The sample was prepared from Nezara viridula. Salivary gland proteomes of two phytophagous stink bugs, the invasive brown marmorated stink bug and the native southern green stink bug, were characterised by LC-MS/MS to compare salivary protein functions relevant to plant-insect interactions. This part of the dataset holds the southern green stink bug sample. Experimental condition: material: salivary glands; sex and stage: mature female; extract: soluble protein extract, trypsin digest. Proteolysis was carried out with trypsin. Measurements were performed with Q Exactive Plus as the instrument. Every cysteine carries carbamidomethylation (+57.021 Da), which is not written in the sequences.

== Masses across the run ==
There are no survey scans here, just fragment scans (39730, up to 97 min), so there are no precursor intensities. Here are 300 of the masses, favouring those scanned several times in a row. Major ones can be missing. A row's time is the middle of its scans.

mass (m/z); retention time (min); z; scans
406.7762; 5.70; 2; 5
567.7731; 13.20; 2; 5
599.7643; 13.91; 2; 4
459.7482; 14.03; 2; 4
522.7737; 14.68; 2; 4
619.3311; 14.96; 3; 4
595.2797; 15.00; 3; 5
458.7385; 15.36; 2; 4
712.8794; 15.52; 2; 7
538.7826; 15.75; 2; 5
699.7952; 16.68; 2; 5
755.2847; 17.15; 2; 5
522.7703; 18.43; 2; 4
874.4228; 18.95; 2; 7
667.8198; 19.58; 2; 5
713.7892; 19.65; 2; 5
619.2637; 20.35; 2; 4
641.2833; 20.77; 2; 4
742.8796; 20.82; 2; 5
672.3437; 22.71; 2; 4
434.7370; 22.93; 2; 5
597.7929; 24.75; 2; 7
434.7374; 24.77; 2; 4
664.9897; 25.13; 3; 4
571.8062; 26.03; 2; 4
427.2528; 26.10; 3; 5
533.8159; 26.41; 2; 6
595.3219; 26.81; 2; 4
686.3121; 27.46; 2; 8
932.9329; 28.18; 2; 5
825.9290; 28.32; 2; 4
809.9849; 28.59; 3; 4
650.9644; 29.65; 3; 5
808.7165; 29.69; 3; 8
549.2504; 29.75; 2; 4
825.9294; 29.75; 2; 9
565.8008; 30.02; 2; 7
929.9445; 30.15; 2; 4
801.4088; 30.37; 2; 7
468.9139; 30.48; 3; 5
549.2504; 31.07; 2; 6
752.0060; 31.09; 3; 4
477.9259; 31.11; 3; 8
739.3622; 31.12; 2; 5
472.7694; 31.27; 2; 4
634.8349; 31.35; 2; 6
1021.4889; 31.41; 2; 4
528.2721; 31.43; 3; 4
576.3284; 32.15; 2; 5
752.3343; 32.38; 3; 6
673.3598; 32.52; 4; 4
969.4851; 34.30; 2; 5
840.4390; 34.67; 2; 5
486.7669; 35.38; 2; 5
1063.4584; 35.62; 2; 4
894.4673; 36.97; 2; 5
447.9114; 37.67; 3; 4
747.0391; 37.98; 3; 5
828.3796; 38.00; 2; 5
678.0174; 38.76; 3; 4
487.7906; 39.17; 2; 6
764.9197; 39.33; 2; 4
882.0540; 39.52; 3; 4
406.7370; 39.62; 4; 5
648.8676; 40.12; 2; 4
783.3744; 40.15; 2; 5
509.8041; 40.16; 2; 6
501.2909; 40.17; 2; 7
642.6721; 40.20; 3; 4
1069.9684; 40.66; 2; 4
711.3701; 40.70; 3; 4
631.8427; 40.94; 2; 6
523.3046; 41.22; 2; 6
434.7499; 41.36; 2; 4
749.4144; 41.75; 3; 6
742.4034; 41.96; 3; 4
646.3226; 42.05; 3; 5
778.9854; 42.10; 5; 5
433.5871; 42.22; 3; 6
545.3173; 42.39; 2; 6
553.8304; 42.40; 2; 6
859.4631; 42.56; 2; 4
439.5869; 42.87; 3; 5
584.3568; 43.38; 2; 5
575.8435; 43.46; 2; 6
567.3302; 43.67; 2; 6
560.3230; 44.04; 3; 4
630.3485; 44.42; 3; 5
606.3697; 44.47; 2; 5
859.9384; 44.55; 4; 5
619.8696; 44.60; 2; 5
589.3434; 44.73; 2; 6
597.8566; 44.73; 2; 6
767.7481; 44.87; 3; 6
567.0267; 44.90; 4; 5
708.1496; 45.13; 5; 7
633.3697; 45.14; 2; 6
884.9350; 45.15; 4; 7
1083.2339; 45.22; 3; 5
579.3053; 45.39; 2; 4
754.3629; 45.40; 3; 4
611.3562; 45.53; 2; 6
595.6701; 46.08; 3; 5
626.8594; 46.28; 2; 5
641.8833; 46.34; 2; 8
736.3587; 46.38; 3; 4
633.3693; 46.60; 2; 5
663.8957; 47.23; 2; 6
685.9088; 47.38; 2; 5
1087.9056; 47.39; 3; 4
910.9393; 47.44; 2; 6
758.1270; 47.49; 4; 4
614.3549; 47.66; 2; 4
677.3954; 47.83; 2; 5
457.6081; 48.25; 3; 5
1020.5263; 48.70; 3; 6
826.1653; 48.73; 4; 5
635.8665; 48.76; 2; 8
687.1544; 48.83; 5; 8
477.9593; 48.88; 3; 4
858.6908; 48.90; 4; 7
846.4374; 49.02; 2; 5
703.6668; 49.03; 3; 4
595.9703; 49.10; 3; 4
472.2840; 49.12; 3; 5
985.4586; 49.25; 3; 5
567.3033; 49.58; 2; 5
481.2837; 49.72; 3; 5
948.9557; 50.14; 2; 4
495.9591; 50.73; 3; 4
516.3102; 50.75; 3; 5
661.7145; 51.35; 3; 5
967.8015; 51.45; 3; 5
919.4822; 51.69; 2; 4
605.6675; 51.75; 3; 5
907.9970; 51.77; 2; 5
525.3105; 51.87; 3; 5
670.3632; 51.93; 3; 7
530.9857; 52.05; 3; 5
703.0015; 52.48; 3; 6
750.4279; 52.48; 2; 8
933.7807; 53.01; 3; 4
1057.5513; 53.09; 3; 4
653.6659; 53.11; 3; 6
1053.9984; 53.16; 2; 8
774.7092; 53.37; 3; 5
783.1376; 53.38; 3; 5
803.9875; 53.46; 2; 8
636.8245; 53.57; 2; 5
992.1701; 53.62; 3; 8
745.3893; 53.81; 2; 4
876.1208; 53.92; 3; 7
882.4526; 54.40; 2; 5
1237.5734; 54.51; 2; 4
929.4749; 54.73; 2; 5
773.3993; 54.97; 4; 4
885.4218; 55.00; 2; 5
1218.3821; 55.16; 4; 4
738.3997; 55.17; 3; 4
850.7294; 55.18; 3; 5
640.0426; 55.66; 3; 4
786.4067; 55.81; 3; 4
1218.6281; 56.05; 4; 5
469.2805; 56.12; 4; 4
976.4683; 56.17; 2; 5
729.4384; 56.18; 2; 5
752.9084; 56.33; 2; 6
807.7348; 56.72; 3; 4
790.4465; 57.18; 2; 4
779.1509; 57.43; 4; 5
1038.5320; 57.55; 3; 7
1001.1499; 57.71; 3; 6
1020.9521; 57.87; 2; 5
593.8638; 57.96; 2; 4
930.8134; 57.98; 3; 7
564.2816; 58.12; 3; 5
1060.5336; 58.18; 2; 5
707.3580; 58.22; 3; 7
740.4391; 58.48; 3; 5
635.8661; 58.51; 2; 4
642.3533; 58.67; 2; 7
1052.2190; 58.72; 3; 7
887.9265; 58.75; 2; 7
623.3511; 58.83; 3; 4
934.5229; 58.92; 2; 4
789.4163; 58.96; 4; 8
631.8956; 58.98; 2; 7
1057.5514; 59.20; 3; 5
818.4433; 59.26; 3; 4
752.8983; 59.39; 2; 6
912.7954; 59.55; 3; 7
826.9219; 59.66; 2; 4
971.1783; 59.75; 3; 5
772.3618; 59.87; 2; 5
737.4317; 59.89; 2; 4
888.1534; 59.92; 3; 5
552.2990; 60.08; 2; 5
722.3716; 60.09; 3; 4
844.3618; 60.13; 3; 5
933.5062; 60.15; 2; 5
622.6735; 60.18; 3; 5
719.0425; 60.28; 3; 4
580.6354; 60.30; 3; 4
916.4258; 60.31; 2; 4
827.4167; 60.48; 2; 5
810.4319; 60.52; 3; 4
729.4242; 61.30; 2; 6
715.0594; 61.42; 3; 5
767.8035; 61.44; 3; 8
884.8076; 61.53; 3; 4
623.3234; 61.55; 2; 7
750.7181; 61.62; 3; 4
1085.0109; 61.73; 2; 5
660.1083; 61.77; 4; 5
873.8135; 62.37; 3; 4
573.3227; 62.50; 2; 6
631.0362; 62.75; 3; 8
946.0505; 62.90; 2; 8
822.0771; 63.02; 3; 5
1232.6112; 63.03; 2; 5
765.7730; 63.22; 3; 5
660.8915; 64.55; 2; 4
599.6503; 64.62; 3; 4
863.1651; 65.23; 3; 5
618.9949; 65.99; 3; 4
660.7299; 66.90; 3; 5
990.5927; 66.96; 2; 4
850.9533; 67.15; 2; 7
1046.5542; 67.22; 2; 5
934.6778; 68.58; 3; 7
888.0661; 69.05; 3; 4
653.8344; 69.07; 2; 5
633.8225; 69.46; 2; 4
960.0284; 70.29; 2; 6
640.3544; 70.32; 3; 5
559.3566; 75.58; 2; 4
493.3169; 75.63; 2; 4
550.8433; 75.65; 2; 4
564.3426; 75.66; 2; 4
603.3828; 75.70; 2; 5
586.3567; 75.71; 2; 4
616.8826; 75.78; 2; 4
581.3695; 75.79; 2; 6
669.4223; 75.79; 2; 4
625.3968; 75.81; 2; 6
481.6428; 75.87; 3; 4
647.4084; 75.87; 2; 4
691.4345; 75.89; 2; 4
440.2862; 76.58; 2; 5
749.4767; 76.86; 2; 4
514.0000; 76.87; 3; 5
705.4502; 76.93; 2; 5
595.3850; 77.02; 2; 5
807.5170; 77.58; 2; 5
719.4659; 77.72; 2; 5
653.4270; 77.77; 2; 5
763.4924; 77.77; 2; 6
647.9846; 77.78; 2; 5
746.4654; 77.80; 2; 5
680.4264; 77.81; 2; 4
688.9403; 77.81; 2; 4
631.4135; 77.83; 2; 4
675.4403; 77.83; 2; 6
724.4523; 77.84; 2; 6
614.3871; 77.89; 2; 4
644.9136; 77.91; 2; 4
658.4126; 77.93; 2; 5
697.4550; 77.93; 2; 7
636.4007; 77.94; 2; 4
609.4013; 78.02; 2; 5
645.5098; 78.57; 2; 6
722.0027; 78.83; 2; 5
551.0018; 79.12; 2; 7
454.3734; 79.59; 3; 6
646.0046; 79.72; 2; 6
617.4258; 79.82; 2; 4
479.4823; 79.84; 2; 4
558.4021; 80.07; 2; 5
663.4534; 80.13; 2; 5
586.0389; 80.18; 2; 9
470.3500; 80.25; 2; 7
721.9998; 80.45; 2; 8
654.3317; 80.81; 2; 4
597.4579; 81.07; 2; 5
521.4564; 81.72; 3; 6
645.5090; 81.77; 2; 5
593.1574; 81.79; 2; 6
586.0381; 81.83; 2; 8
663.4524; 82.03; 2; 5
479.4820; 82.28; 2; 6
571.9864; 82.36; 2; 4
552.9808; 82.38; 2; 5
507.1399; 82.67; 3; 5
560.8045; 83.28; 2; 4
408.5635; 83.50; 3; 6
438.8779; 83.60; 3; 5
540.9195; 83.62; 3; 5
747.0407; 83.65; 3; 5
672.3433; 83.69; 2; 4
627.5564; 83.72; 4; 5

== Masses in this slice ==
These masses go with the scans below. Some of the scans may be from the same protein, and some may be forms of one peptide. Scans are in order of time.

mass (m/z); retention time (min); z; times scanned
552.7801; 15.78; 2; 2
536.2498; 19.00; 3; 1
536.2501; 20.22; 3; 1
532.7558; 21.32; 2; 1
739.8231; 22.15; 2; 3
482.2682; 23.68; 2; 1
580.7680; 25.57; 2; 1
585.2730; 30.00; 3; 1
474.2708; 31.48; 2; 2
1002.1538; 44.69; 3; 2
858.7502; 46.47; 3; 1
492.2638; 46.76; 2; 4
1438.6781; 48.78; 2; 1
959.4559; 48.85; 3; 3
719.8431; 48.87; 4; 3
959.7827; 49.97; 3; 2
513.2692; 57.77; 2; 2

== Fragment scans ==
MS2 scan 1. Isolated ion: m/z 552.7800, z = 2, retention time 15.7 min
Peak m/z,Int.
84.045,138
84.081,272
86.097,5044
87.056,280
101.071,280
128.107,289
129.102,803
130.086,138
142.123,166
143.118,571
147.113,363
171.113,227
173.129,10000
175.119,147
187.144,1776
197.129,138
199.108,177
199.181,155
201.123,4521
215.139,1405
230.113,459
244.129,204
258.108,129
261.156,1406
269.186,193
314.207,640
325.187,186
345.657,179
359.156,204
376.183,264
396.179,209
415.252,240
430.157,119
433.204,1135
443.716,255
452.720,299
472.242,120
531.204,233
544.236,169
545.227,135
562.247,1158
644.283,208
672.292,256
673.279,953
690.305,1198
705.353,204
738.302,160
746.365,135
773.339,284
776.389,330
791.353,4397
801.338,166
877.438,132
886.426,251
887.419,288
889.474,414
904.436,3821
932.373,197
Assignments: {"y1": 147.11, "y2": 261.16, "y3": 376.18, "y4": 433.20, "y5": 562.25, "y6": 690.31, "y6^2+": 345.66, "y7": 791.35, "y7^2+": 396.18, "y8": 904.44, "y8^2+": 452.72, "b2": 201.12, "b3": 314.21, "b4": 415.25, "y1-H2O": 129.10, "y1-NH3": 130.09, "y2-NH3": 244.13, "y3-NH3": 359.16, "y5-H2O": 544.24, "y6-H2O": 672.29, "y6-NH3": 673.28, "y7-H2O": 773.34, "y8-H2O": 886.43, "y8-NH3": 887.42, "y8-H2O^2+": 443.72, "a2": 173.13, "int. IT-CO": 187.14, "int. IT-H2O": 197.13, "int. IT": 215.14, "int. TQ": 230.11, "int. QE": 258.11, "int. QEGD": 430.16, "int. ITQE": 472.24, "Imm-E-H2O": 84.05, "Imm-K-NH3": 84.08, "Imm-L/I": 86.10, "Imm-N": 87.06, "Imm-Q": 101.07}
Top hit: SIITQEGDNK
ID confidence: 99%

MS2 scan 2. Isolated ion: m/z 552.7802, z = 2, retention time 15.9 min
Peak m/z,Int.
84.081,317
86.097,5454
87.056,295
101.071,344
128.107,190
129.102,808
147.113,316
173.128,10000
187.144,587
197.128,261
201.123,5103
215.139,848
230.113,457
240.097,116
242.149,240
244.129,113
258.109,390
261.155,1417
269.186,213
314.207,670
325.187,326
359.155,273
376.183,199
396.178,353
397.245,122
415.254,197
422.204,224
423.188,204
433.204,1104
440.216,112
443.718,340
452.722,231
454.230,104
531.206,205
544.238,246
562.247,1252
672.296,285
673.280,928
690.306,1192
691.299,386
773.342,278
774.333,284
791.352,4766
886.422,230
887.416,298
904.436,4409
The same precursor as scan 1 and at about the same time. Recurring here: scan 1's y3, y4, y5, y6, y7, y7^2+, y8 and y8^2+.
Assignments: {"y1": 147.11, "y2": 261.16, "y3": 376.18, "y4": 433.20, "y5": 562.25, "y6": 690.31, "y7": 791.35, "y7^2+": 396.18, "y8": 904.44, "y8^2+": 452.72, "b2": 201.12, "b3": 314.21, "b4": 415.25, "y1-H2O": 129.10, "y2-NH3": 244.13, "y3-NH3": 359.16, "y5-H2O": 544.24, "y6-H2O": 672.30, "y6-NH3": 673.28, "y7-H2O": 773.34, "y7-NH3": 774.33, "y8-H2O": 886.42, "y8-NH3": 887.42, "y8-H2O^2+": 443.72, "b4-H2O": 397.25, "a2": 173.13, "int. IT-CO": 187.14, "int. IT-H2O": 197.13, "int. IT": 215.14, "int. TQ": 230.11, "int. QE-H2O": 240.10, "int. QE": 258.11, "Imm-K-NH3": 84.08, "Imm-L/I": 86.10, "Imm-N": 87.06, "Imm-Q": 101.07}
Top hit: SIITQEGDNK
ID confidence: 99%

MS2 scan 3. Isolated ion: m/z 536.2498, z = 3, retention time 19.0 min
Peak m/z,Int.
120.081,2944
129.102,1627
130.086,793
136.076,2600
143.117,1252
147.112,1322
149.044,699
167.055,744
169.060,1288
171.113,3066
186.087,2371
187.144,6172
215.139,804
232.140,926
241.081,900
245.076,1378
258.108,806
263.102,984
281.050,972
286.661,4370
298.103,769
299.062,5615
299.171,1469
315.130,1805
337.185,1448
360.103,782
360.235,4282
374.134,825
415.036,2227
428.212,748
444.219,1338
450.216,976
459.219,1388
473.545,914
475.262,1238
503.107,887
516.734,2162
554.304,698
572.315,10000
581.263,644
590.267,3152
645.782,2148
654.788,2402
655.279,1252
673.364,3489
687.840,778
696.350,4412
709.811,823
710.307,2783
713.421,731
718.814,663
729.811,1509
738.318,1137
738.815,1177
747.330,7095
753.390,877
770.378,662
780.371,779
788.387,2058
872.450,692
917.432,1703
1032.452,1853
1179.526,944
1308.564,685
Assignments: {"y1": 147.11, "y3": 360.24, "y4": 475.26, "y5": 572.32, "y5^2+": 286.66, "y6": 673.36, "y6^2+": 337.19, "y7": 788.39, "y8": 917.43, "y8^2+": 459.22, "y9": 1032.45, "y9^2+": 516.73, "y10": 1179.53, "y10^2+": 590.27, "y11": 1308.56, "y11^2+": 654.79, "y12^2+": 718.81, "y13^2+": 747.33, "b2": 171.11, "b3": 299.17, "b4": 428.21, "y1-H2O": 129.10, "y1-NH3": 130.09, "y5-H2O": 554.30, "y7-H2O": 770.38, "y8-H2O^2+": 450.22, "y10-H2O^2+": 581.26, "y11-H2O^2+": 645.78, "y12-H2O^2+": 709.81, "y12-NH3^2+": 710.31, "y13-H2O^2+": 738.32, "y13-NH3^2+": 738.82, "a2": 143.12, "int. GQ": 186.09, "int. DE": 245.08, "int. QE": 258.11, "int. FD": 263.10, "int. GQE": 315.13, "int. DED": 360.10, "Imm-F": 120.08}
Top hit: LGQEFDEDTPDGRK
ID confidence: 99%

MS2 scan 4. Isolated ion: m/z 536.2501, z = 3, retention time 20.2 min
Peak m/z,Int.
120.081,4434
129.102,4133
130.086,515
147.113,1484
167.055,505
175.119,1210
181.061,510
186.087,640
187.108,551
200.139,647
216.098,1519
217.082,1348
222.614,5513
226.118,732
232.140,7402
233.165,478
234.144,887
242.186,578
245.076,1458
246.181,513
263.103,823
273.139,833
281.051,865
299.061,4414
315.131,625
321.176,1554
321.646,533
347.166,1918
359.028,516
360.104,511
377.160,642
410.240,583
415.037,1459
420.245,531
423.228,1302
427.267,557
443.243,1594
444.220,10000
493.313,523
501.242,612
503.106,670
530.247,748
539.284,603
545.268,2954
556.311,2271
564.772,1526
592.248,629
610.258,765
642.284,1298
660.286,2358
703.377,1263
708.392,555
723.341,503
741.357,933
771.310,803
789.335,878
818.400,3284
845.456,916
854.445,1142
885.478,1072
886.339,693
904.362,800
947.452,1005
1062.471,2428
Assignments: {"y1": 175.12, "y2": 232.14, "y3": 347.17, "y4": 444.22, "y4^2+": 222.61, "y5": 545.27, "y5^2+": 273.14, "y6": 660.29, "y7": 789.34, "y8": 904.36, "b2": 242.19, "b4": 427.27, "b5": 556.31, "b6": 703.38, "b7": 818.40, "b8": 947.45, "b9": 1062.47, "y6-H2O": 642.28, "y6-H2O^2+": 321.65, "b4-NH3": 410.24, "b5-NH3": 539.28, "precursor-H2O^3+": 530.25, "int. GQ": 186.09, "int. DT": 217.08, "int. DE": 245.08, "int. FD": 263.10, "int. GQE": 315.13, "int. DED": 360.10, "Imm-F": 120.08}
Top hit: KLGQEFDEDTPDGR
ID confidence: 99%

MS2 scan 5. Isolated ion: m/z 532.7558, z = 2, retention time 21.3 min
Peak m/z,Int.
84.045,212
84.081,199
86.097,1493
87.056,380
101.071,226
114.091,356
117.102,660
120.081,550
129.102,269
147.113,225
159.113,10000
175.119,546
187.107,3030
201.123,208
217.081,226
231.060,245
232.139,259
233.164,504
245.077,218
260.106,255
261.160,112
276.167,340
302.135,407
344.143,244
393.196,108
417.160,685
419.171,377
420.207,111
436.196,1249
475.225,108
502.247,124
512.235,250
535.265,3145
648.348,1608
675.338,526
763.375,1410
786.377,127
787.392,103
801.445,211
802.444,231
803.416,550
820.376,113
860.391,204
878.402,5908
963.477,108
Assignments: {"y1": 175.12, "y2": 276.17, "y3": 436.20, "y4": 535.27, "y5": 648.35, "y6": 763.38, "y7": 878.40, "b2": 187.11, "b3": 302.14, "b4": 417.16, "y3-NH3": 419.17, "y7-H2O": 860.39, "b5-H2O": 512.24, "a2": 159.11, "int. DD": 231.06, "int. VC": 260.11, "int. DDI": 344.14, "Imm-L/I": 86.10}
Top hit: SVDDIVCTR
ID confidence: 99%

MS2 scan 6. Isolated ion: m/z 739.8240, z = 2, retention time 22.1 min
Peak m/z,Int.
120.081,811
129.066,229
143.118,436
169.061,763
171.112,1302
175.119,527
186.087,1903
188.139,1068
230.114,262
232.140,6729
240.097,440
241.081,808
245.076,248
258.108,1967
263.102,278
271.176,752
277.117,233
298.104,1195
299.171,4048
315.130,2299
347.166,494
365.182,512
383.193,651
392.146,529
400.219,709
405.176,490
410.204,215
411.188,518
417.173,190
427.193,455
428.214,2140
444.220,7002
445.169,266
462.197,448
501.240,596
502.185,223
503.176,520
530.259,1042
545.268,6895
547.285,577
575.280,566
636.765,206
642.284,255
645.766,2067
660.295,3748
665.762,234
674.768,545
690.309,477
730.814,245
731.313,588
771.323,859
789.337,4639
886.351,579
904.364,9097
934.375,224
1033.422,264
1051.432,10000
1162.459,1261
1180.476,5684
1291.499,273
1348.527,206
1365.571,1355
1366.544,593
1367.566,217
Against scan 3, the neutral mass is about 128.09 Da lighter. Shared peaks include that scan's b2, b3 and b4. Shifted by that mass: that scan's y3 to 232.14 (y2 here), y4 to 347.17 (y3 here), y5 to 444.22 (y4 here), y6 to 545.27 (y5 here), y7 to 660.30 (y6 here).
Assignments: {"y1": 175.12, "y2": 232.14, "y3": 347.17, "y4": 444.22, "y5": 545.27, "y6": 660.30, "y7": 789.34, "y8": 904.36, "y9": 1051.43, "y10": 1180.48, "b2": 171.11, "b3": 299.17, "b4": 428.21, "b5": 575.28, "b6": 690.31, "b8": 934.38, "y4-NH3": 427.19, "y6-H2O": 642.28, "y7-H2O": 771.32, "y8-H2O": 886.35, "y9-H2O": 1033.42, "y10-H2O": 1162.46, "y11-NH3": 1291.50, "y11-H2O^2+": 645.77, "y12-NH3": 1348.53, "y12-NH3^2+": 674.77, "b4-H2O": 410.20, "b4-NH3": 411.19, "a2": 143.12, "a3": 271.18, "a4": 400.22, "a5": 547.29, "precursor-H2O^2+": 730.81, "precursor-NH3^2+": 731.31, "int. GQ": 186.09, "int. QE-CO": 230.11, "int. QE-H2O": 240.10, "int. DE": 245.08, "int. QE": 258.11, "int. FD": 263.10, "int. EF": 277.12, "int. GQE": 315.13, "int. EFD": 392.15, "int. QEF": 405.18, "int. GQEF": 462.20, "Imm-F": 120.08}
Top hit: LGQEFDEDTPDGR
ID confidence: 99%

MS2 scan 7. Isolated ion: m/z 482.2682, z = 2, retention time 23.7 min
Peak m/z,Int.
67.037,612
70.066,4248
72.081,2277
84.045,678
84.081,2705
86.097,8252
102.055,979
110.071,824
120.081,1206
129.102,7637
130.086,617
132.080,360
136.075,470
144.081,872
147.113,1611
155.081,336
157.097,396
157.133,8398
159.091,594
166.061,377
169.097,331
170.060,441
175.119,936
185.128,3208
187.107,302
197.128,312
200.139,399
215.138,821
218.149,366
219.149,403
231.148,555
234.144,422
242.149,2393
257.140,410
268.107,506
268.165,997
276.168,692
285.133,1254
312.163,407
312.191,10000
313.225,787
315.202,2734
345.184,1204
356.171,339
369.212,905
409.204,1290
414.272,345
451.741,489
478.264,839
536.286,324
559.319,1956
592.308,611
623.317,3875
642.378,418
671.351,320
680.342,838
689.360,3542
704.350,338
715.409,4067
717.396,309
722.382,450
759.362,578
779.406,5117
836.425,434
Assignments: {"y1": 175.12, "y2": 276.17, "y4": 536.29, "y5": 623.32, "y5^2+": 312.16, "y6": 722.38, "y7": 779.41, "b2": 185.13, "b3": 242.15, "y5-CH4SO": 559.32, "y7-CH4SO": 715.41, "a2": 157.13, "Imm-V": 72.08, "Imm-L/I": 86.10}
Top hit: ALGVSM[Oxidation]LTR
ID confidence: 99%

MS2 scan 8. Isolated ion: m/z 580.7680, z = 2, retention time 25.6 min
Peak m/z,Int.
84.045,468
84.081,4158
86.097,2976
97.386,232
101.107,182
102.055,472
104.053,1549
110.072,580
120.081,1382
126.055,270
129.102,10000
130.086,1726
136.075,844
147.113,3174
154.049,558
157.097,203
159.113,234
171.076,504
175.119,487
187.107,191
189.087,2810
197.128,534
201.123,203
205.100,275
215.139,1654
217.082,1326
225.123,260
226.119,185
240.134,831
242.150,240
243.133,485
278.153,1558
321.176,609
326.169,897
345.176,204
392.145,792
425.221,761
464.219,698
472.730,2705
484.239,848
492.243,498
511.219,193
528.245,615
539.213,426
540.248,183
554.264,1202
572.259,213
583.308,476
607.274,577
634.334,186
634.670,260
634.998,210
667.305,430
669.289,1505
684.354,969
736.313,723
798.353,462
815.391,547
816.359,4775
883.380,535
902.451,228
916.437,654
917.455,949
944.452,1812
Assignments: {"y1": 147.11, "y2": 278.15, "y3": 425.22, "y4": 554.26, "y5": 669.29, "y6": 816.36, "y7": 944.45, "y7^2+": 472.73, "b2": 217.08, "b3": 345.18, "b4": 492.24, "b5": 607.27, "b6": 736.31, "b7": 883.38, "y1-H2O": 129.10, "y1-NH3": 130.09, "y6-H2O": 798.35, "y7-NH3^2+": 464.22, "y8-H2O^2+": 528.25, "a2": 189.09, "precursor-NH3^2+": 572.26, "int. FDE": 392.15, "int. FDEF": 539.21, "Imm-E-H2O": 84.05, "Imm-K-NH3": 84.08, "Imm-K": 101.11, "Imm-E": 102.06, "Imm-M": 104.05, "Imm-F": 120.08}
Top hit: SEKFDEFMK
ID confidence: 99%

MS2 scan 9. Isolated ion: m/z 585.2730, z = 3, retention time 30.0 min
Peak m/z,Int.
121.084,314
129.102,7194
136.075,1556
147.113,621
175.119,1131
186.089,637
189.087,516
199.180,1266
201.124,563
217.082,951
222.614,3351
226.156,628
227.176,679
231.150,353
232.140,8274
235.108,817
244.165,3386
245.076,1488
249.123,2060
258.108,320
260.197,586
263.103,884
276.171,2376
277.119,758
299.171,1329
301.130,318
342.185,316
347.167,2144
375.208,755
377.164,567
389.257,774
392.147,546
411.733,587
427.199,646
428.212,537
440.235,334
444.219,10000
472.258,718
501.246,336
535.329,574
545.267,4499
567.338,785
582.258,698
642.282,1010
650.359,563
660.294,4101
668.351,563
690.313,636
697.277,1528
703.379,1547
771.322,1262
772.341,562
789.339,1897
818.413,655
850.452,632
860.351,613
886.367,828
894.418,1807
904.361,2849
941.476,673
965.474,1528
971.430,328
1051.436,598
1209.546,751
Against scan 4, the neutral mass is about 147.07 Da heavier. The peaks in common include that scan's y2, y3, y4, y4^2+, y5, y6, y7 and y8. Moved by the same mass: that scan's b2 to 389.26 (b3 here), b5 to 703.38 (b6 here), b6 to 850.45 (b7 here), b7 to 965.47 (b8 here), b9 to 1209.55 (b10 here).
Assignments: {"y1": 175.12, "y2": 232.14, "y3": 347.17, "y4": 444.22, "y4^2+": 222.61, "y5": 545.27, "y6": 660.29, "y7": 789.34, "y8": 904.36, "y9": 1051.44, "b2": 276.17, "b3": 389.26, "b6": 703.38, "b7": 850.45, "b8": 965.47, "b10": 1209.55, "y4-NH3": 427.20, "y6-H2O": 642.28, "y7-H2O": 771.32, "int. GQ": 186.09, "int. DT-CO": 189.09, "int. DT": 217.08, "int. FD-CO": 235.11, "int. DE": 245.08, "int. EF-CO": 249.12, "int. QE": 258.11, "int. FD": 263.10, "int. EF": 277.12, "int. LGQ": 299.17, "int. EFD": 392.15, "int. LGQE": 428.21}
Top hit: FKLGQEFDEDTPDGR
ID confidence: 98%

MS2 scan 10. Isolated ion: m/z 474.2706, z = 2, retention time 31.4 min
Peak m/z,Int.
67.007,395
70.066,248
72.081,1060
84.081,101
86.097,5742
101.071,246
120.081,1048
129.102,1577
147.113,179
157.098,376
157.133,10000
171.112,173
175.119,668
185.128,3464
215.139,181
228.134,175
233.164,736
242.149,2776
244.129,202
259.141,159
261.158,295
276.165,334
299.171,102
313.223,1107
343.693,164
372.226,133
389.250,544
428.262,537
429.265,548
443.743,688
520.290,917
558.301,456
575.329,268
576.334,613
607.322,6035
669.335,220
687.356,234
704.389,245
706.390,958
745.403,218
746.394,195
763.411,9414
Relative to scan 7, this peptide measures about 16.00 Da lighter. Shared peaks include that scan's b2, b3, y1 and y2. Shifted by that mass: that scan's y4 to 520.29, y5 to 607.32, y6 to 706.39, y7 to 763.41.
Assignments: {"y1": 175.12, "y2": 276.17, "y3": 389.25, "y4": 520.29, "y5": 607.32, "y6": 706.39, "y7": 763.41, "b2": 185.13, "b3": 242.15, "y2-NH3": 259.14, "y3-NH3": 372.23, "y7-H2O": 745.40, "a2": 157.13, "int. GV-CO": 129.10, "int. GV": 157.10, "int. LG": 171.11, "int. LT": 215.14, "int. GVS": 244.13, "Imm-V": 72.08, "Imm-L/I": 86.10}
Top hit: ALGVSMLTR
ID confidence: 99%

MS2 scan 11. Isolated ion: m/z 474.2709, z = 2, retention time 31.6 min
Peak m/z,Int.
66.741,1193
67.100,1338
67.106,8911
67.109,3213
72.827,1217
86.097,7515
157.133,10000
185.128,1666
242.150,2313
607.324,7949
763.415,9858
The same precursor as scan 10 and at about the same time. Recurring here: that scan's b2, b3, y5 and y7.
Assignments: {"y5": 607.32, "y7": 763.42, "b2": 185.13, "b3": 242.15, "a2": 157.13, "Imm-L/I": 86.10}
Top hit: ALGVSMLTR
ID confidence: 90%

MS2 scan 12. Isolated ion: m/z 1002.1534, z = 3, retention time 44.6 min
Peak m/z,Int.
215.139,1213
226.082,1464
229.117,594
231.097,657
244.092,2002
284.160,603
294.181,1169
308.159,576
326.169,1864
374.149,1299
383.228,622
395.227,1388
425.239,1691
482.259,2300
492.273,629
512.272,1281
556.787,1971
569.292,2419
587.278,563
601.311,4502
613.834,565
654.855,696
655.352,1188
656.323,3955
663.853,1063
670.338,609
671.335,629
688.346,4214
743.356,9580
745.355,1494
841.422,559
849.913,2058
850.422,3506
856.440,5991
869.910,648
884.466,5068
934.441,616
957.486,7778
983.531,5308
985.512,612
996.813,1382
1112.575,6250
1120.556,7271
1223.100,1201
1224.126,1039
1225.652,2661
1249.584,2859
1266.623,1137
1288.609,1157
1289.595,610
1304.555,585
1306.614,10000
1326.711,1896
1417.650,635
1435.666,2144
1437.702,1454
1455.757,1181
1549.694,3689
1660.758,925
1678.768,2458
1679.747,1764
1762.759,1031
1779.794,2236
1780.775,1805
Assignments: {"y2": 294.18, "y3": 395.23, "y4": 482.26, "y5": 569.29, "y6": 656.32, "y7": 743.36, "y8": 856.44, "y9": 957.49, "y10": 1120.56, "y11": 1249.58, "y12": 1306.61, "y13": 1435.67, "y14": 1549.69, "y15": 1678.77, "y16": 1779.79, "b6": 601.31, "b7": 688.35, "b9": 884.47, "b10": 983.53, "b10^2+": 492.27, "b11": 1112.58, "b11^2+": 556.79, "b12": 1225.65, "b13": 1326.71, "b13^2+": 663.85, "b14": 1455.76, "b16^2+": 849.91, "y12-H2O": 1288.61, "y12-NH3": 1289.60, "y13-H2O": 1417.65, "y15-H2O": 1660.76, "y16-NH3": 1762.76, "b7-H2O": 670.34, "b13-H2O^2+": 654.86, "b13-NH3^2+": 655.35, "b16-NH3^2+": 841.42, "b17-NH3^2+": 869.91, "b18-NH3^2+": 934.44, "int. LT": 215.14, "int. EN-H2O": 226.08, "int. VE": 229.12, "int. TE": 231.10, "int. EN": 244.09, "int. VSP": 284.16, "int. MGNA": 374.15, "int. VSPV": 383.23, "int. PVVE": 425.24, "b16^2+ isotope": 850.42}
Top hit: KMGNAVSPVVELTENEGEYTLSSSSTFK
ID confidence: 99%

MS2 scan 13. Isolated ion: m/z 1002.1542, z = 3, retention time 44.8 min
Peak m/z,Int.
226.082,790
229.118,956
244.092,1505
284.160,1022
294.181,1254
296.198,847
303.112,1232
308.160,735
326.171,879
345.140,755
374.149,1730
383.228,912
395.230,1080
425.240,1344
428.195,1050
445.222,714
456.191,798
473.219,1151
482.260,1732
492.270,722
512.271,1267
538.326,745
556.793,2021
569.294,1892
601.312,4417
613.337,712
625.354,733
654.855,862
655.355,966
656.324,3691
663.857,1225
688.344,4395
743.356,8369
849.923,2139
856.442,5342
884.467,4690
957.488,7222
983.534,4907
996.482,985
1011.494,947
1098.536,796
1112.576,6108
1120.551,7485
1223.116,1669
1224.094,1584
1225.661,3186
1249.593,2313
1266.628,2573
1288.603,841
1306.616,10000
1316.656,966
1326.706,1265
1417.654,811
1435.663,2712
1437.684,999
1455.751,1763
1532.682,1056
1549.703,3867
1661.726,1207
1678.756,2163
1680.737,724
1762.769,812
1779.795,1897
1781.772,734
The same precursor as scan 12 and at about the same time. The peaks in common include that scan's y9, y10, y11, y12, y13, y14, y15 and y16.
Assignments: {"y2": 294.18, "y3": 395.23, "y4": 482.26, "y5": 569.29, "y6": 656.32, "y7": 743.36, "y8": 856.44, "y9": 957.49, "y10": 1120.55, "y11": 1249.59, "y12": 1306.62, "y13": 1435.66, "y14": 1549.70, "y15": 1678.76, "y16": 1779.80, "b6": 601.31, "b7": 688.34, "b9": 884.47, "b10": 983.53, "b10^2+": 492.27, "b11": 1112.58, "b11^2+": 556.79, "b12": 1225.66, "b12^2+": 613.34, "b13": 1326.71, "b13^2+": 663.86, "b14": 1455.75, "b16^2+": 849.92, "y12-H2O": 1288.60, "y13-H2O": 1417.65, "y14-NH3": 1532.68, "y15-NH3": 1661.73, "y16-NH3": 1762.77, "b13-H2O^2+": 654.86, "precursor-NH3^3+": 996.48, "int. EN-H2O": 226.08, "int. VE": 229.12, "int. EN": 244.09, "int. VSP": 284.16, "int. PVV": 296.20, "int. MGN": 303.11, "int. TEN": 345.14, "int. MGNA": 374.15, "int. VSPV": 383.23, "int. PVVE": 425.24, "int. PVVEL": 538.33, "b13-H2O^2+ isotope": 655.36}
Top hit: KMGNAVSPVVELTENEGEYTLSSSSTFK
ID confidence: 99%

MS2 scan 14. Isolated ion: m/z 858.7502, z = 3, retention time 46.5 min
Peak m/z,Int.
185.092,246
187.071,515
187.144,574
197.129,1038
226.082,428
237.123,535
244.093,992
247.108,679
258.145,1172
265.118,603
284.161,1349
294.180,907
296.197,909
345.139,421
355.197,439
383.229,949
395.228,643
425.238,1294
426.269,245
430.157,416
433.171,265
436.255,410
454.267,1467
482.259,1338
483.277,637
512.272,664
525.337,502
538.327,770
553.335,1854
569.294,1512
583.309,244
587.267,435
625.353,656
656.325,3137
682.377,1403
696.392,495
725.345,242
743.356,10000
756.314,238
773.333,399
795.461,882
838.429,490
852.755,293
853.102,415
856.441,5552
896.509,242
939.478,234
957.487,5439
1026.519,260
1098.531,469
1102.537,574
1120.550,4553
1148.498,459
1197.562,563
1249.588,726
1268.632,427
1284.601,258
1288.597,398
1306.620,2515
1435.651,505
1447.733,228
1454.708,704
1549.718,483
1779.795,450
Against scan 12, the neutral mass is about 430.21 Da lighter. Shared peaks include scan 12's y8, y9, y10, y11, y12, y13, y14 and y16. Moved by the same mass: that scan's b7 to 258.15 (b3 here), b9 to 454.27 (b5 here), b10 to 553.34 (b6 here), b11 to 682.38 (b7 here), b12 to 795.46 (b8 here).
Assignments: {"y2": 294.18, "y3": 395.23, "y4": 482.26, "y5": 569.29, "y6": 656.33, "y7": 743.36, "y8": 856.44, "y9": 957.49, "y10": 1120.55, "y11": 1249.59, "y12": 1306.62, "y13": 1435.65, "y14": 1549.72, "y16": 1779.80, "b3": 258.15, "b4": 355.20, "b5": 454.27, "b6": 553.34, "b7": 682.38, "b8": 795.46, "b9": 896.51, "b12": 1268.63, "b14": 1454.71, "y7-H2O": 725.35, "y8-H2O": 838.43, "y9-H2O": 939.48, "y10-H2O": 1102.54, "y12-H2O": 1288.60, "b5-H2O": 436.26, "a5": 426.27, "a6": 525.34, "precursor-H2O^3+": 852.76, "int. SP": 185.09, "int. EG": 187.07, "int. PV": 197.13, "int. EN-H2O": 226.08, "int. YT-CO": 237.12, "int. EN": 244.09, "int. YT-H2O": 247.11, "int. YT": 265.12, "int. VSP": 284.16, "int. PVV": 296.20, "int. TEN": 345.14, "int. VSPV": 383.23, "int. PVVE": 425.24, "int. ENEG": 430.16, "int. PVVEL": 538.33}
Top hit: AVSPVVELTENEGEYTLSSSSTFK
ID confidence: 99%

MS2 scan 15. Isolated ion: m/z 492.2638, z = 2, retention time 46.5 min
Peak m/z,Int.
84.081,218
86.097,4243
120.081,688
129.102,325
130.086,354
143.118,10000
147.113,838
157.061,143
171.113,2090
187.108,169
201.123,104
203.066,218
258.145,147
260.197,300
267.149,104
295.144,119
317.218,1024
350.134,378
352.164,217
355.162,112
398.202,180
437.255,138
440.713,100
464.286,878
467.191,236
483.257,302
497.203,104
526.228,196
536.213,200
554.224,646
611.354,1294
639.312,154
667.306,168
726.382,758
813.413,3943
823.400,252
Assignments: {"y1": 147.11, "y2": 260.20, "y3": 317.22, "y4": 464.29, "y5": 611.35, "y6": 726.38, "y7": 813.41, "b2": 171.11, "b3": 258.15, "b6": 667.31, "y1-H2O": 129.10, "y1-NH3": 130.09, "y7-H2O^2+": 398.20, "b4-H2O": 355.16, "a2": 143.12, "a6": 639.31, "precursor-H2O^2+": 483.26, "int. LS": 201.12, "int. SD": 203.07, "int. FF-CO": 267.15, "int. FF": 295.14, "int. SDF": 350.13, "int. FFG": 352.16, "int. DFFG": 467.19, "int. SDFF": 497.20, "Imm-K-NH3": 84.08, "Imm-L/I": 86.10, "Imm-F": 120.08}
Top hit: GLSDFFGIK
ID confidence: 99%

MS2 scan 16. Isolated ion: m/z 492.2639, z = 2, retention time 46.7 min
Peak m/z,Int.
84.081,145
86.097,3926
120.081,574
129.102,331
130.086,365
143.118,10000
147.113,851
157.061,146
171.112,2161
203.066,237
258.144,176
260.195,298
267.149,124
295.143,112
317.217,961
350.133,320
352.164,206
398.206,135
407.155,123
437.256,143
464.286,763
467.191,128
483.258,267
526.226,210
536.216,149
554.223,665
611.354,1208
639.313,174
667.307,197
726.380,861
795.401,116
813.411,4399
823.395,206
Same precursor as scan 15 and at about the same time. The peaks in common include scan 15's b6, y1, y2, y3, y4, y5, y6 and y7.
Assignments: {"y1": 147.11, "y2": 260.20, "y3": 317.22, "y4": 464.29, "y5": 611.35, "y6": 726.38, "y7": 813.41, "b2": 171.11, "b3": 258.14, "b6": 667.31, "y1-H2O": 129.10, "y1-NH3": 130.09, "y7-H2O": 795.40, "y7-H2O^2+": 398.21, "a2": 143.12, "a6": 639.31, "precursor-H2O^2+": 483.26, "int. SD": 203.07, "int. FF-CO": 267.15, "int. FF": 295.14, "int. SDF": 350.13, "int. FFG": 352.16, "int. DFFG": 467.19, "Imm-K-NH3": 84.08, "Imm-L/I": 86.10, "Imm-F": 120.08}
Top hit: GLSDFFGIK
ID confidence: 99%

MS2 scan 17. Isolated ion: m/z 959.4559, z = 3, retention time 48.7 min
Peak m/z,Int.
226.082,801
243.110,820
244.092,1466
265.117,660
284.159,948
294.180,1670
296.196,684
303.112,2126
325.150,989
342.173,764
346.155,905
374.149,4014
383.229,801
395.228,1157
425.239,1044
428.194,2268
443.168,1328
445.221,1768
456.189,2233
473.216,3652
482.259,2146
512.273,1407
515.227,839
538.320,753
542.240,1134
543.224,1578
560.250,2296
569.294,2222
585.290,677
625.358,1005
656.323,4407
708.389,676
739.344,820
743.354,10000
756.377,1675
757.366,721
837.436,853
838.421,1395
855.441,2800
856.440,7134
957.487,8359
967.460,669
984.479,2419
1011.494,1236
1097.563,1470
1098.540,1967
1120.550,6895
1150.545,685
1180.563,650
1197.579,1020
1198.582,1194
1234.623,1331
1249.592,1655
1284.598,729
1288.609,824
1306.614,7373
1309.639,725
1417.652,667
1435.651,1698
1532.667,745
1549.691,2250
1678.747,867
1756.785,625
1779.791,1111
Relative to scan 12, the neutral mass is about 128.09 Da lighter. Recurring here: scan 12's y9, y10, y11, y12, y13, y14, y15 and y16. Moved by the same mass: scan 12's b6 to 473.22 (b5 here), b7 to 560.25 (b6 here), b9 to 756.38 (b8 here), b10 to 855.44 (b9 here), b11 to 984.48 (b10 here).
Assignments: {"y2": 294.18, "y3": 395.23, "y4": 482.26, "y5": 569.29, "y6": 656.32, "y7": 743.35, "y8": 856.44, "y9": 957.49, "y10": 1120.55, "y11": 1249.59, "y12": 1306.61, "y13": 1435.65, "y14": 1549.69, "y15": 1678.75, "y16": 1779.79, "b3": 303.11, "b4": 374.15, "b5": 473.22, "b6": 560.25, "b8": 756.38, "b9": 855.44, "b10": 984.48, "b11": 1097.56, "y12-H2O": 1288.61, "y13-H2O": 1417.65, "y14-NH3": 1532.67, "y21-NH3^2+": 1150.55, "b5-NH3": 456.19, "b6-H2O": 542.24, "b6-NH3": 543.22, "b8-NH3": 739.34, "b10-NH3": 967.46, "b13-H2O": 1309.64, "a4": 346.16, "a5": 445.22, "int. EN-H2O": 226.08, "int. GNA": 243.11, "int. EN": 244.09, "int. YT": 265.12, "int. VSP": 284.16, "int. PVV": 296.20, "int. VSPV": 383.23, "int. PVVE": 425.24, "int. PVVEL": 538.32}
Top hit: MGNAVSPVVELTENEGEYTLSSSSTFK
ID confidence: 99%

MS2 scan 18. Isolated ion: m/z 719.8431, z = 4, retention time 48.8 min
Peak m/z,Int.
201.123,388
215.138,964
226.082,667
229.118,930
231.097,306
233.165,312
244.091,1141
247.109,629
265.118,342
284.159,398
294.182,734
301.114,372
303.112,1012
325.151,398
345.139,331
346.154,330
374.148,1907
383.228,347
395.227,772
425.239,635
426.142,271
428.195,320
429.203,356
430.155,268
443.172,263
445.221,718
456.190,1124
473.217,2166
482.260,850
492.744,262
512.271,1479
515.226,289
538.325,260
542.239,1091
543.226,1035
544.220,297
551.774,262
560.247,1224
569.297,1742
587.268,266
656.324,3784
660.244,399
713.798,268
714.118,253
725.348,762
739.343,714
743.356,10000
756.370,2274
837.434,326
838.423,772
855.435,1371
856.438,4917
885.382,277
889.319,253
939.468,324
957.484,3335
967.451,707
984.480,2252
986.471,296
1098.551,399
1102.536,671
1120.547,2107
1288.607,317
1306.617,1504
Same neutral mass as scan 17, in a different charge state and at about the same time. Recurring here: scan 17's y4, y5, y6, y7, y8, y9, y10 and y12.
Assignments: {"y2": 294.18, "y3": 395.23, "y4": 482.26, "y5": 569.30, "y6": 656.32, "y7": 743.36, "y8": 856.44, "y9": 957.48, "y10": 1120.55, "y12": 1306.62, "b3": 303.11, "b4": 374.15, "b5": 473.22, "b6": 560.25, "b8": 756.37, "b9": 855.44, "b10": 984.48, "y7-H2O": 725.35, "y9-H2O": 939.47, "y10-H2O": 1102.54, "y10-H2O^2+": 551.77, "y12-H2O": 1288.61, "b5-NH3": 456.19, "b6-H2O": 542.24, "b6-NH3": 543.23, "b8-NH3": 739.34, "b9-H2O": 837.43, "b10-NH3": 967.45, "a4": 346.15, "a5": 445.22, "int. LS": 201.12, "int. LT": 215.14, "int. EN-H2O": 226.08, "int. VE": 229.12, "int. TE": 231.10, "int. EN": 244.09, "int. YT-H2O": 247.11, "int. YT": 265.12, "int. VSP": 284.16, "int. NEG": 301.11, "int. TEN": 345.14, "int. VSPV": 383.23, "int. PVVE": 425.24, "int. ENEG": 430.16, "int. PVVEL": 538.33}
Top hit: MGNAVSPVVELTENEGEYTLSSSSTFK
ID confidence: 99%

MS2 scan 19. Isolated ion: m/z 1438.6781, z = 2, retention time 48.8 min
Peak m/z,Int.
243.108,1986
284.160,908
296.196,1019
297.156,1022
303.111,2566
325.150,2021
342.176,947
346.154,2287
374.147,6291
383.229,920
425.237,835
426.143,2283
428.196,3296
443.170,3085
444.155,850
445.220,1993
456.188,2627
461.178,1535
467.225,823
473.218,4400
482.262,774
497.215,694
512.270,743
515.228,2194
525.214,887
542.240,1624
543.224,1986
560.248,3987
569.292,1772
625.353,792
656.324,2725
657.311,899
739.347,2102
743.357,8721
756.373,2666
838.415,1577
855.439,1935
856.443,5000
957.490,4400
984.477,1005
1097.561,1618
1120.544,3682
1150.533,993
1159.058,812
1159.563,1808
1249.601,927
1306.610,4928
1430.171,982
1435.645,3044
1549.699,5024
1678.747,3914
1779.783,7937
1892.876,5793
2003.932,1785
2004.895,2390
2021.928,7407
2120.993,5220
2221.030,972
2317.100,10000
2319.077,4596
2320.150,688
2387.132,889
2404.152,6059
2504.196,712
Same neutral mass as scan 18, in a different charge state and at about the same time. Shared peaks include that scan's y4, y5, y6, y7, y8, y9, y10 and y12.
Assignments: {"y4": 482.26, "y5": 569.29, "y6": 656.32, "y7": 743.36, "y8": 856.44, "y9": 957.49, "y10": 1120.54, "y11": 1249.60, "y12": 1306.61, "y13": 1435.65, "y14": 1549.70, "y15": 1678.75, "y16": 1779.78, "y17": 1892.88, "y18": 2021.93, "y19": 2120.99, "y21": 2317.10, "y21^2+": 1159.06, "y22": 2404.15, "b3": 303.11, "b4": 374.15, "b5": 473.22, "b6": 560.25, "b7": 657.31, "b8": 756.37, "b9": 855.44, "b10": 984.48, "b11": 1097.56, "b21": 2221.03, "y18-H2O": 2003.93, "y18-NH3": 2004.90, "y21-NH3^2+": 1150.53, "y22-NH3": 2387.13, "b5-NH3": 456.19, "b6-H2O": 542.24, "b6-NH3": 543.22, "b8-NH3": 739.35, "b9-NH3": 838.42, "a4": 346.15, "a5": 445.22, "precursor-NH3^2+": 1430.17, "int. GNA": 243.11, "int. VSP": 284.16, "int. PVV": 296.20, "int. GNAV": 342.18, "int. VSPV": 383.23, "int. PVVE": 425.24, "y21^2+ isotope": 1159.56}
Top hit: MGNAVSPVVELTENEGEYTLSSSSTFK
ID confidence: 99%

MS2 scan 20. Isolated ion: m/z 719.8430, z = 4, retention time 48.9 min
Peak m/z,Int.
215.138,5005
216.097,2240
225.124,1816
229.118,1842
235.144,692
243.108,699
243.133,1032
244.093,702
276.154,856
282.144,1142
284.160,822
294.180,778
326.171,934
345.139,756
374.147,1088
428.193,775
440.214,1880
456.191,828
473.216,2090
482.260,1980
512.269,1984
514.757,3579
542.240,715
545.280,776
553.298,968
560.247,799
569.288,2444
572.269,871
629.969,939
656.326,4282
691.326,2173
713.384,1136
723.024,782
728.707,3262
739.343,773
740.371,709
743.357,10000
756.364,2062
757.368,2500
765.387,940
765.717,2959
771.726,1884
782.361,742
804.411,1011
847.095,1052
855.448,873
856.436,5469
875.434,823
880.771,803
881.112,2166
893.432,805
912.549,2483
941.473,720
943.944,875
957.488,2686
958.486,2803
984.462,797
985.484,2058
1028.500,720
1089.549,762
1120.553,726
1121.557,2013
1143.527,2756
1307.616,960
The same precursor as scan 18 and at about the same time. Shared peaks include scan 18's y2, y4, y5, y6, y7, y8, y9 and y10.
Assignments: {"y2": 294.18, "y4": 482.26, "y5": 569.29, "y6": 656.33, "y7": 743.36, "y8": 856.44, "y9": 957.49, "y10": 1120.55, "b4": 374.15, "b5": 473.22, "b6": 560.25, "b8": 756.36, "b9": 855.45, "b10": 984.46, "b5-NH3": 456.19, "b6-H2O": 542.24, "b8-NH3": 739.34, "int. GNA": 243.11, "int. VSP": 284.16, "int. TEN": 345.14, "y9 isotope": 958.49}
Top hit: MGNAVSPVVELTENEGEYTLSSSSTFK
ID confidence: 99%

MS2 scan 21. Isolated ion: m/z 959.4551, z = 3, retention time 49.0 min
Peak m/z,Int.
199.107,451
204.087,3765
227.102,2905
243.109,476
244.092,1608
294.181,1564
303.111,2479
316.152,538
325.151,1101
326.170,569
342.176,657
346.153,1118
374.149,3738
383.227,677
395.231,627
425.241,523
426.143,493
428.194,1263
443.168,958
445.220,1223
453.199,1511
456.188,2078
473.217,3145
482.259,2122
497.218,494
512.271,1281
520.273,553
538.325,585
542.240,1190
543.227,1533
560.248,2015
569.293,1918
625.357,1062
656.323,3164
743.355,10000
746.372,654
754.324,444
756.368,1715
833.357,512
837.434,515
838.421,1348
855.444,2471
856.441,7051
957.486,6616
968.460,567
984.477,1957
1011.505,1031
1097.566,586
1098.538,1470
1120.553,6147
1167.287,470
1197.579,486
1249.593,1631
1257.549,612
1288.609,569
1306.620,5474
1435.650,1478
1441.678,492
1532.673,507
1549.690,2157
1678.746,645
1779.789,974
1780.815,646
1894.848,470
The same neutral mass as scan 18, at another charge and at about the same time. Recurring here: that scan's y4, y5, y6, y7, y8, y9, y10 and y12.
Assignments: {"y2": 294.18, "y3": 395.23, "y4": 482.26, "y5": 569.29, "y6": 656.32, "y7": 743.36, "y8": 856.44, "y9": 957.49, "y10": 1120.55, "y11": 1249.59, "y12": 1306.62, "y13": 1435.65, "y14": 1549.69, "y15": 1678.75, "y16": 1779.79, "b3": 303.11, "b4": 374.15, "b5": 473.22, "b6": 560.25, "b8": 756.37, "b9": 855.44, "b10": 984.48, "b11": 1097.57, "b14": 1441.68, "y12-H2O": 1288.61, "y14-NH3": 1532.67, "b5-NH3": 456.19, "b6-H2O": 542.24, "b6-NH3": 543.23, "b9-H2O": 837.43, "b9-NH3": 838.42, "a4": 346.15, "a5": 445.22, "int. GNA": 243.11, "int. EN": 244.09, "int. GNAV": 342.18, "int. VSPV": 383.23, "int. PVVE": 425.24, "int. PVVEL": 538.33}
Top hit: MGNAVSPVVELTENEGEYTLSSSSTFK
ID confidence: 99%

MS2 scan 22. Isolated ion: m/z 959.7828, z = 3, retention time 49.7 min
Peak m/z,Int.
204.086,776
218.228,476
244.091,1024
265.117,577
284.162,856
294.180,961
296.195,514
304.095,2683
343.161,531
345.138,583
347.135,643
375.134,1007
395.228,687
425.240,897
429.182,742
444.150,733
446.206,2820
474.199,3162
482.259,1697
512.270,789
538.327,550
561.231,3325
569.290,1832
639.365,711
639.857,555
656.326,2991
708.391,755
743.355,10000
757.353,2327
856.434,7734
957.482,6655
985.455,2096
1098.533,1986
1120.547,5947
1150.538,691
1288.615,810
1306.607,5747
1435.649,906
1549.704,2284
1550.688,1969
Relative to scan 17, this peptide measures about 0.98 Da heavier. The peaks in common include scan 17's y5, y6, y7, y9, y10, y12, y13 and y14. Shifted by that mass: scan 17's b3 to 304.10, b4 to 375.13, b5 to 474.20, b6 to 561.23, b8 to 757.35.
Assignments: {"y2": 294.18, "y3": 395.23, "y4": 482.26, "y5": 569.29, "y6": 656.33, "y7": 743.36, "y9": 957.48, "y10": 1120.55, "y12": 1306.61, "y13": 1435.65, "y14": 1549.70, "b3": 304.10, "b4": 375.13, "b5": 474.20, "b6": 561.23, "b8": 757.35, "b10": 985.46, "b11": 1098.53, "y12-H2O": 1288.62, "y21-NH3^2+": 1150.54, "a4": 347.14, "a5": 446.21, "int. EN": 244.09, "int. YT": 265.12, "int. PVV": 296.20, "int. GN[Deamidated]AV": 343.16, "int. TEN": 345.14, "int. PVVE": 425.24, "int. PVVELT": 639.37}
Top hit: MGN[Deamidated]AVSPVVELTENEGEYTLSSSSTFK
ID confidence: 95%

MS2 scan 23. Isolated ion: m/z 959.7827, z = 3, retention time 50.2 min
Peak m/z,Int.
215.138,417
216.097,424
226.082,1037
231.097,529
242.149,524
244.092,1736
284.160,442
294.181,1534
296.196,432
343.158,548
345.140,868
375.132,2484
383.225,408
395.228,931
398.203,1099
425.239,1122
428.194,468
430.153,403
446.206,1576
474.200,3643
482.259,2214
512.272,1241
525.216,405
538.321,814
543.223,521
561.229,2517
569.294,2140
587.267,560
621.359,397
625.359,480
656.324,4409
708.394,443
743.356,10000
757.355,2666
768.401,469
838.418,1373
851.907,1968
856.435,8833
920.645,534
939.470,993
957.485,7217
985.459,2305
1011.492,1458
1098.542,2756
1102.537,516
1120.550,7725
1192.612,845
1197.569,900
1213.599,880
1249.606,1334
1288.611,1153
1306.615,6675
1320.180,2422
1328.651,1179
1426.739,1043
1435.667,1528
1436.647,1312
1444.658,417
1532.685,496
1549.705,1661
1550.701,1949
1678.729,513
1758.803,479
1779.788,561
Same precursor as scan 22. The peaks in common include scan 22's y5, y6, y7, y9, y10, y12, y13 and y14.
Assignments: {"y2": 294.18, "y3": 395.23, "y4": 482.26, "y5": 569.29, "y6": 656.32, "y7": 743.36, "y9": 957.49, "y10": 1120.55, "y11": 1249.61, "y12": 1306.62, "y13": 1435.67, "y14": 1549.71, "y15": 1678.73, "y16": 1779.79, "b4": 375.13, "b5": 474.20, "b6": 561.23, "b8": 757.36, "b9": 856.44, "b10": 985.46, "b11": 1098.54, "b13": 1328.65, "y9-H2O": 939.47, "y10-H2O": 1102.54, "y12-H2O": 1288.61, "y14-NH3": 1532.69, "b6-H2O": 543.22, "b9-H2O": 838.42, "a5": 446.21, "int. LT": 215.14, "int. EN-CO": 216.10, "int. EN-H2O": 226.08, "int. TE": 231.10, "int. EN": 244.09, "int. VSP": 284.16, "int. PVV": 296.20, "int. GN[Deamidated]AV": 343.16, "int. TEN": 345.14, "int. VSPV": 383.23, "int. PVVE": 425.24, "int. ENEG": 430.15, "int. PVVEL": 538.32, "y14 isotope": 1550.70}
Top hit: MGN[Deamidated]AVSPVVELTENEGEYTLSSSSTFK
ID confidence: 90%

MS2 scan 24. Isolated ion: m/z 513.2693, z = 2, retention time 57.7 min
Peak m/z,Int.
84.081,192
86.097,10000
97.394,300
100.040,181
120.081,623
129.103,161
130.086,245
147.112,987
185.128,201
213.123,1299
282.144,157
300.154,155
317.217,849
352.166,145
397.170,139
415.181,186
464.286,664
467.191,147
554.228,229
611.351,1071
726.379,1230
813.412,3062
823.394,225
Against scan 16, this peptide measures about 42.01 Da heavier. Shared peaks include scan 16's y1, y3, y4, y5, y6 and y7. Shifted by that mass: that scan's b2 to 213.12, b3 to 300.15.
Assignments: {"y1": 147.11, "y3": 317.22, "y4": 464.29, "y5": 611.35, "y6": 726.38, "y7": 813.41, "b1": 100.04, "b2": 213.12, "b3": 300.15, "b4": 415.18, "y1-H2O": 129.10, "y1-NH3": 130.09, "b3-H2O": 282.14, "b4-H2O": 397.17, "a2": 185.13, "int. FFG": 352.17, "int. DFFG": 467.19, "Imm-K-NH3": 84.08, "Imm-L/I": 86.10, "Imm-F": 120.08}
Top hit: [Acetyl]-GLSDFFGIK
ID confidence: 99%

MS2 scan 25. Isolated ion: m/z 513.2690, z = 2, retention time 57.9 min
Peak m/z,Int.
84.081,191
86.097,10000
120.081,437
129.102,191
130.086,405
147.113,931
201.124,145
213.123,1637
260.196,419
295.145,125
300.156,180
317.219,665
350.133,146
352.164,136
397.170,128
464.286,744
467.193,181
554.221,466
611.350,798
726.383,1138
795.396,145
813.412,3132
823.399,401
Same precursor as scan 24 and at about the same time. The peaks in common include scan 24's b2, b3, y1, y3, y4, y5, y6 and y7.
Assignments: {"y1": 147.11, "y2": 260.20, "y3": 317.22, "y4": 464.29, "y5": 611.35, "y6": 726.38, "y7": 813.41, "b2": 213.12, "b3": 300.16, "y1-H2O": 129.10, "y1-NH3": 130.09, "y7-H2O": 795.40, "b4-H2O": 397.17, "int. LS": 201.12, "int. FF": 295.15, "int. SDF": 350.13, "int. FFG": 352.16, "int. DFFG": 467.19, "Imm-K-NH3": 84.08, "Imm-L/I": 86.10, "Imm-F": 120.08}
Top hit: [Acetyl]-GLSDFFGIK
ID confidence: 99%

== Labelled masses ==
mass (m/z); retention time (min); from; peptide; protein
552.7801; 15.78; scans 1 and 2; SIITQEGDNK; Fatty acid-binding protein, muscle (A0A9P0MWI2)
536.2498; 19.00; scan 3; LGQEFDEDTPDGRK; Fatty acid-binding protein, muscle (A0A9P0MWI2)
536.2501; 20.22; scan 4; KLGQEFDEDTPDGR; Fatty acid-binding protein, muscle (A0A9P0MWI2)
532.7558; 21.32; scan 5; SVDDIVCTR; Fatty acid-binding protein, muscle (A0A9P0MWI2)
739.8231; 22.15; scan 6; LGQEFDEDTPDGR; Fatty acid-binding protein, muscle (A0A9P0MWI2)
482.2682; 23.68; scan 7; ALGVSM[Oxidation]LTR; Fatty acid-binding protein, muscle (A0A9P0MWI2)
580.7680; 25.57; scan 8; SEKFDEFMK; Fatty acid-binding protein, muscle (A0A9P0MWI2)
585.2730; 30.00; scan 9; FKLGQEFDEDTPDGR; Fatty acid-binding protein, muscle (A0A9P0MWI2)
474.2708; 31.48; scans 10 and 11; ALGVSMLTR; Fatty acid-binding protein, muscle (A0A9P0MWI2)
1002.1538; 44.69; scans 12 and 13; KMGNAVSPVVELTENEGEYTLSSSSTFK; Fatty acid-binding protein, muscle (A0A9P0MWI2)
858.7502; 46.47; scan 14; AVSPVVELTENEGEYTLSSSSTFK; Fatty acid-binding protein, muscle (A0A9P0MWI2)
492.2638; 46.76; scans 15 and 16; GLSDFFGIK; Fatty acid-binding protein, muscle (A0A9P0MWI2)
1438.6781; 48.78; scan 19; MGNAVSPVVELTENEGEYTLSSSSTFK; Fatty acid-binding protein, muscle (A0A9P0MWI2)
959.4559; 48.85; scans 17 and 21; MGNAVSPVVELTENEGEYTLSSSSTFK; Fatty acid-binding protein, muscle (A0A9P0MWI2)
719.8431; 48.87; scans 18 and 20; MGNAVSPVVELTENEGEYTLSSSSTFK; Fatty acid-binding protein, muscle (A0A9P0MWI2)
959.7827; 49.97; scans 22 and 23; MGN[Deamidated]AVSPVVELTENEGEYTLSSSSTFK; Fatty acid-binding protein, muscle (A0A9P0MWI2)
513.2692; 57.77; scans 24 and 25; [Acetyl]-GLSDFFGIK; Fatty acid-binding protein, muscle (A0A9P0MWI2)

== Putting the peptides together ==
- Scans 1, 2, 3, 4, 5, 6, 7, 8, 9, 10, 11, 12, 13, 14, 15, 16, 17, 18, 19, 20, 21, 22, 23, 24 and 25: 12 peptides of Fatty acid-binding protein, muscle (NEZAVI_LOCUS14214, A0A9P0MWI2). These scans cover residues 2-10, 16-61, 67-82, 85-94 and 121-129 of its 135 residues.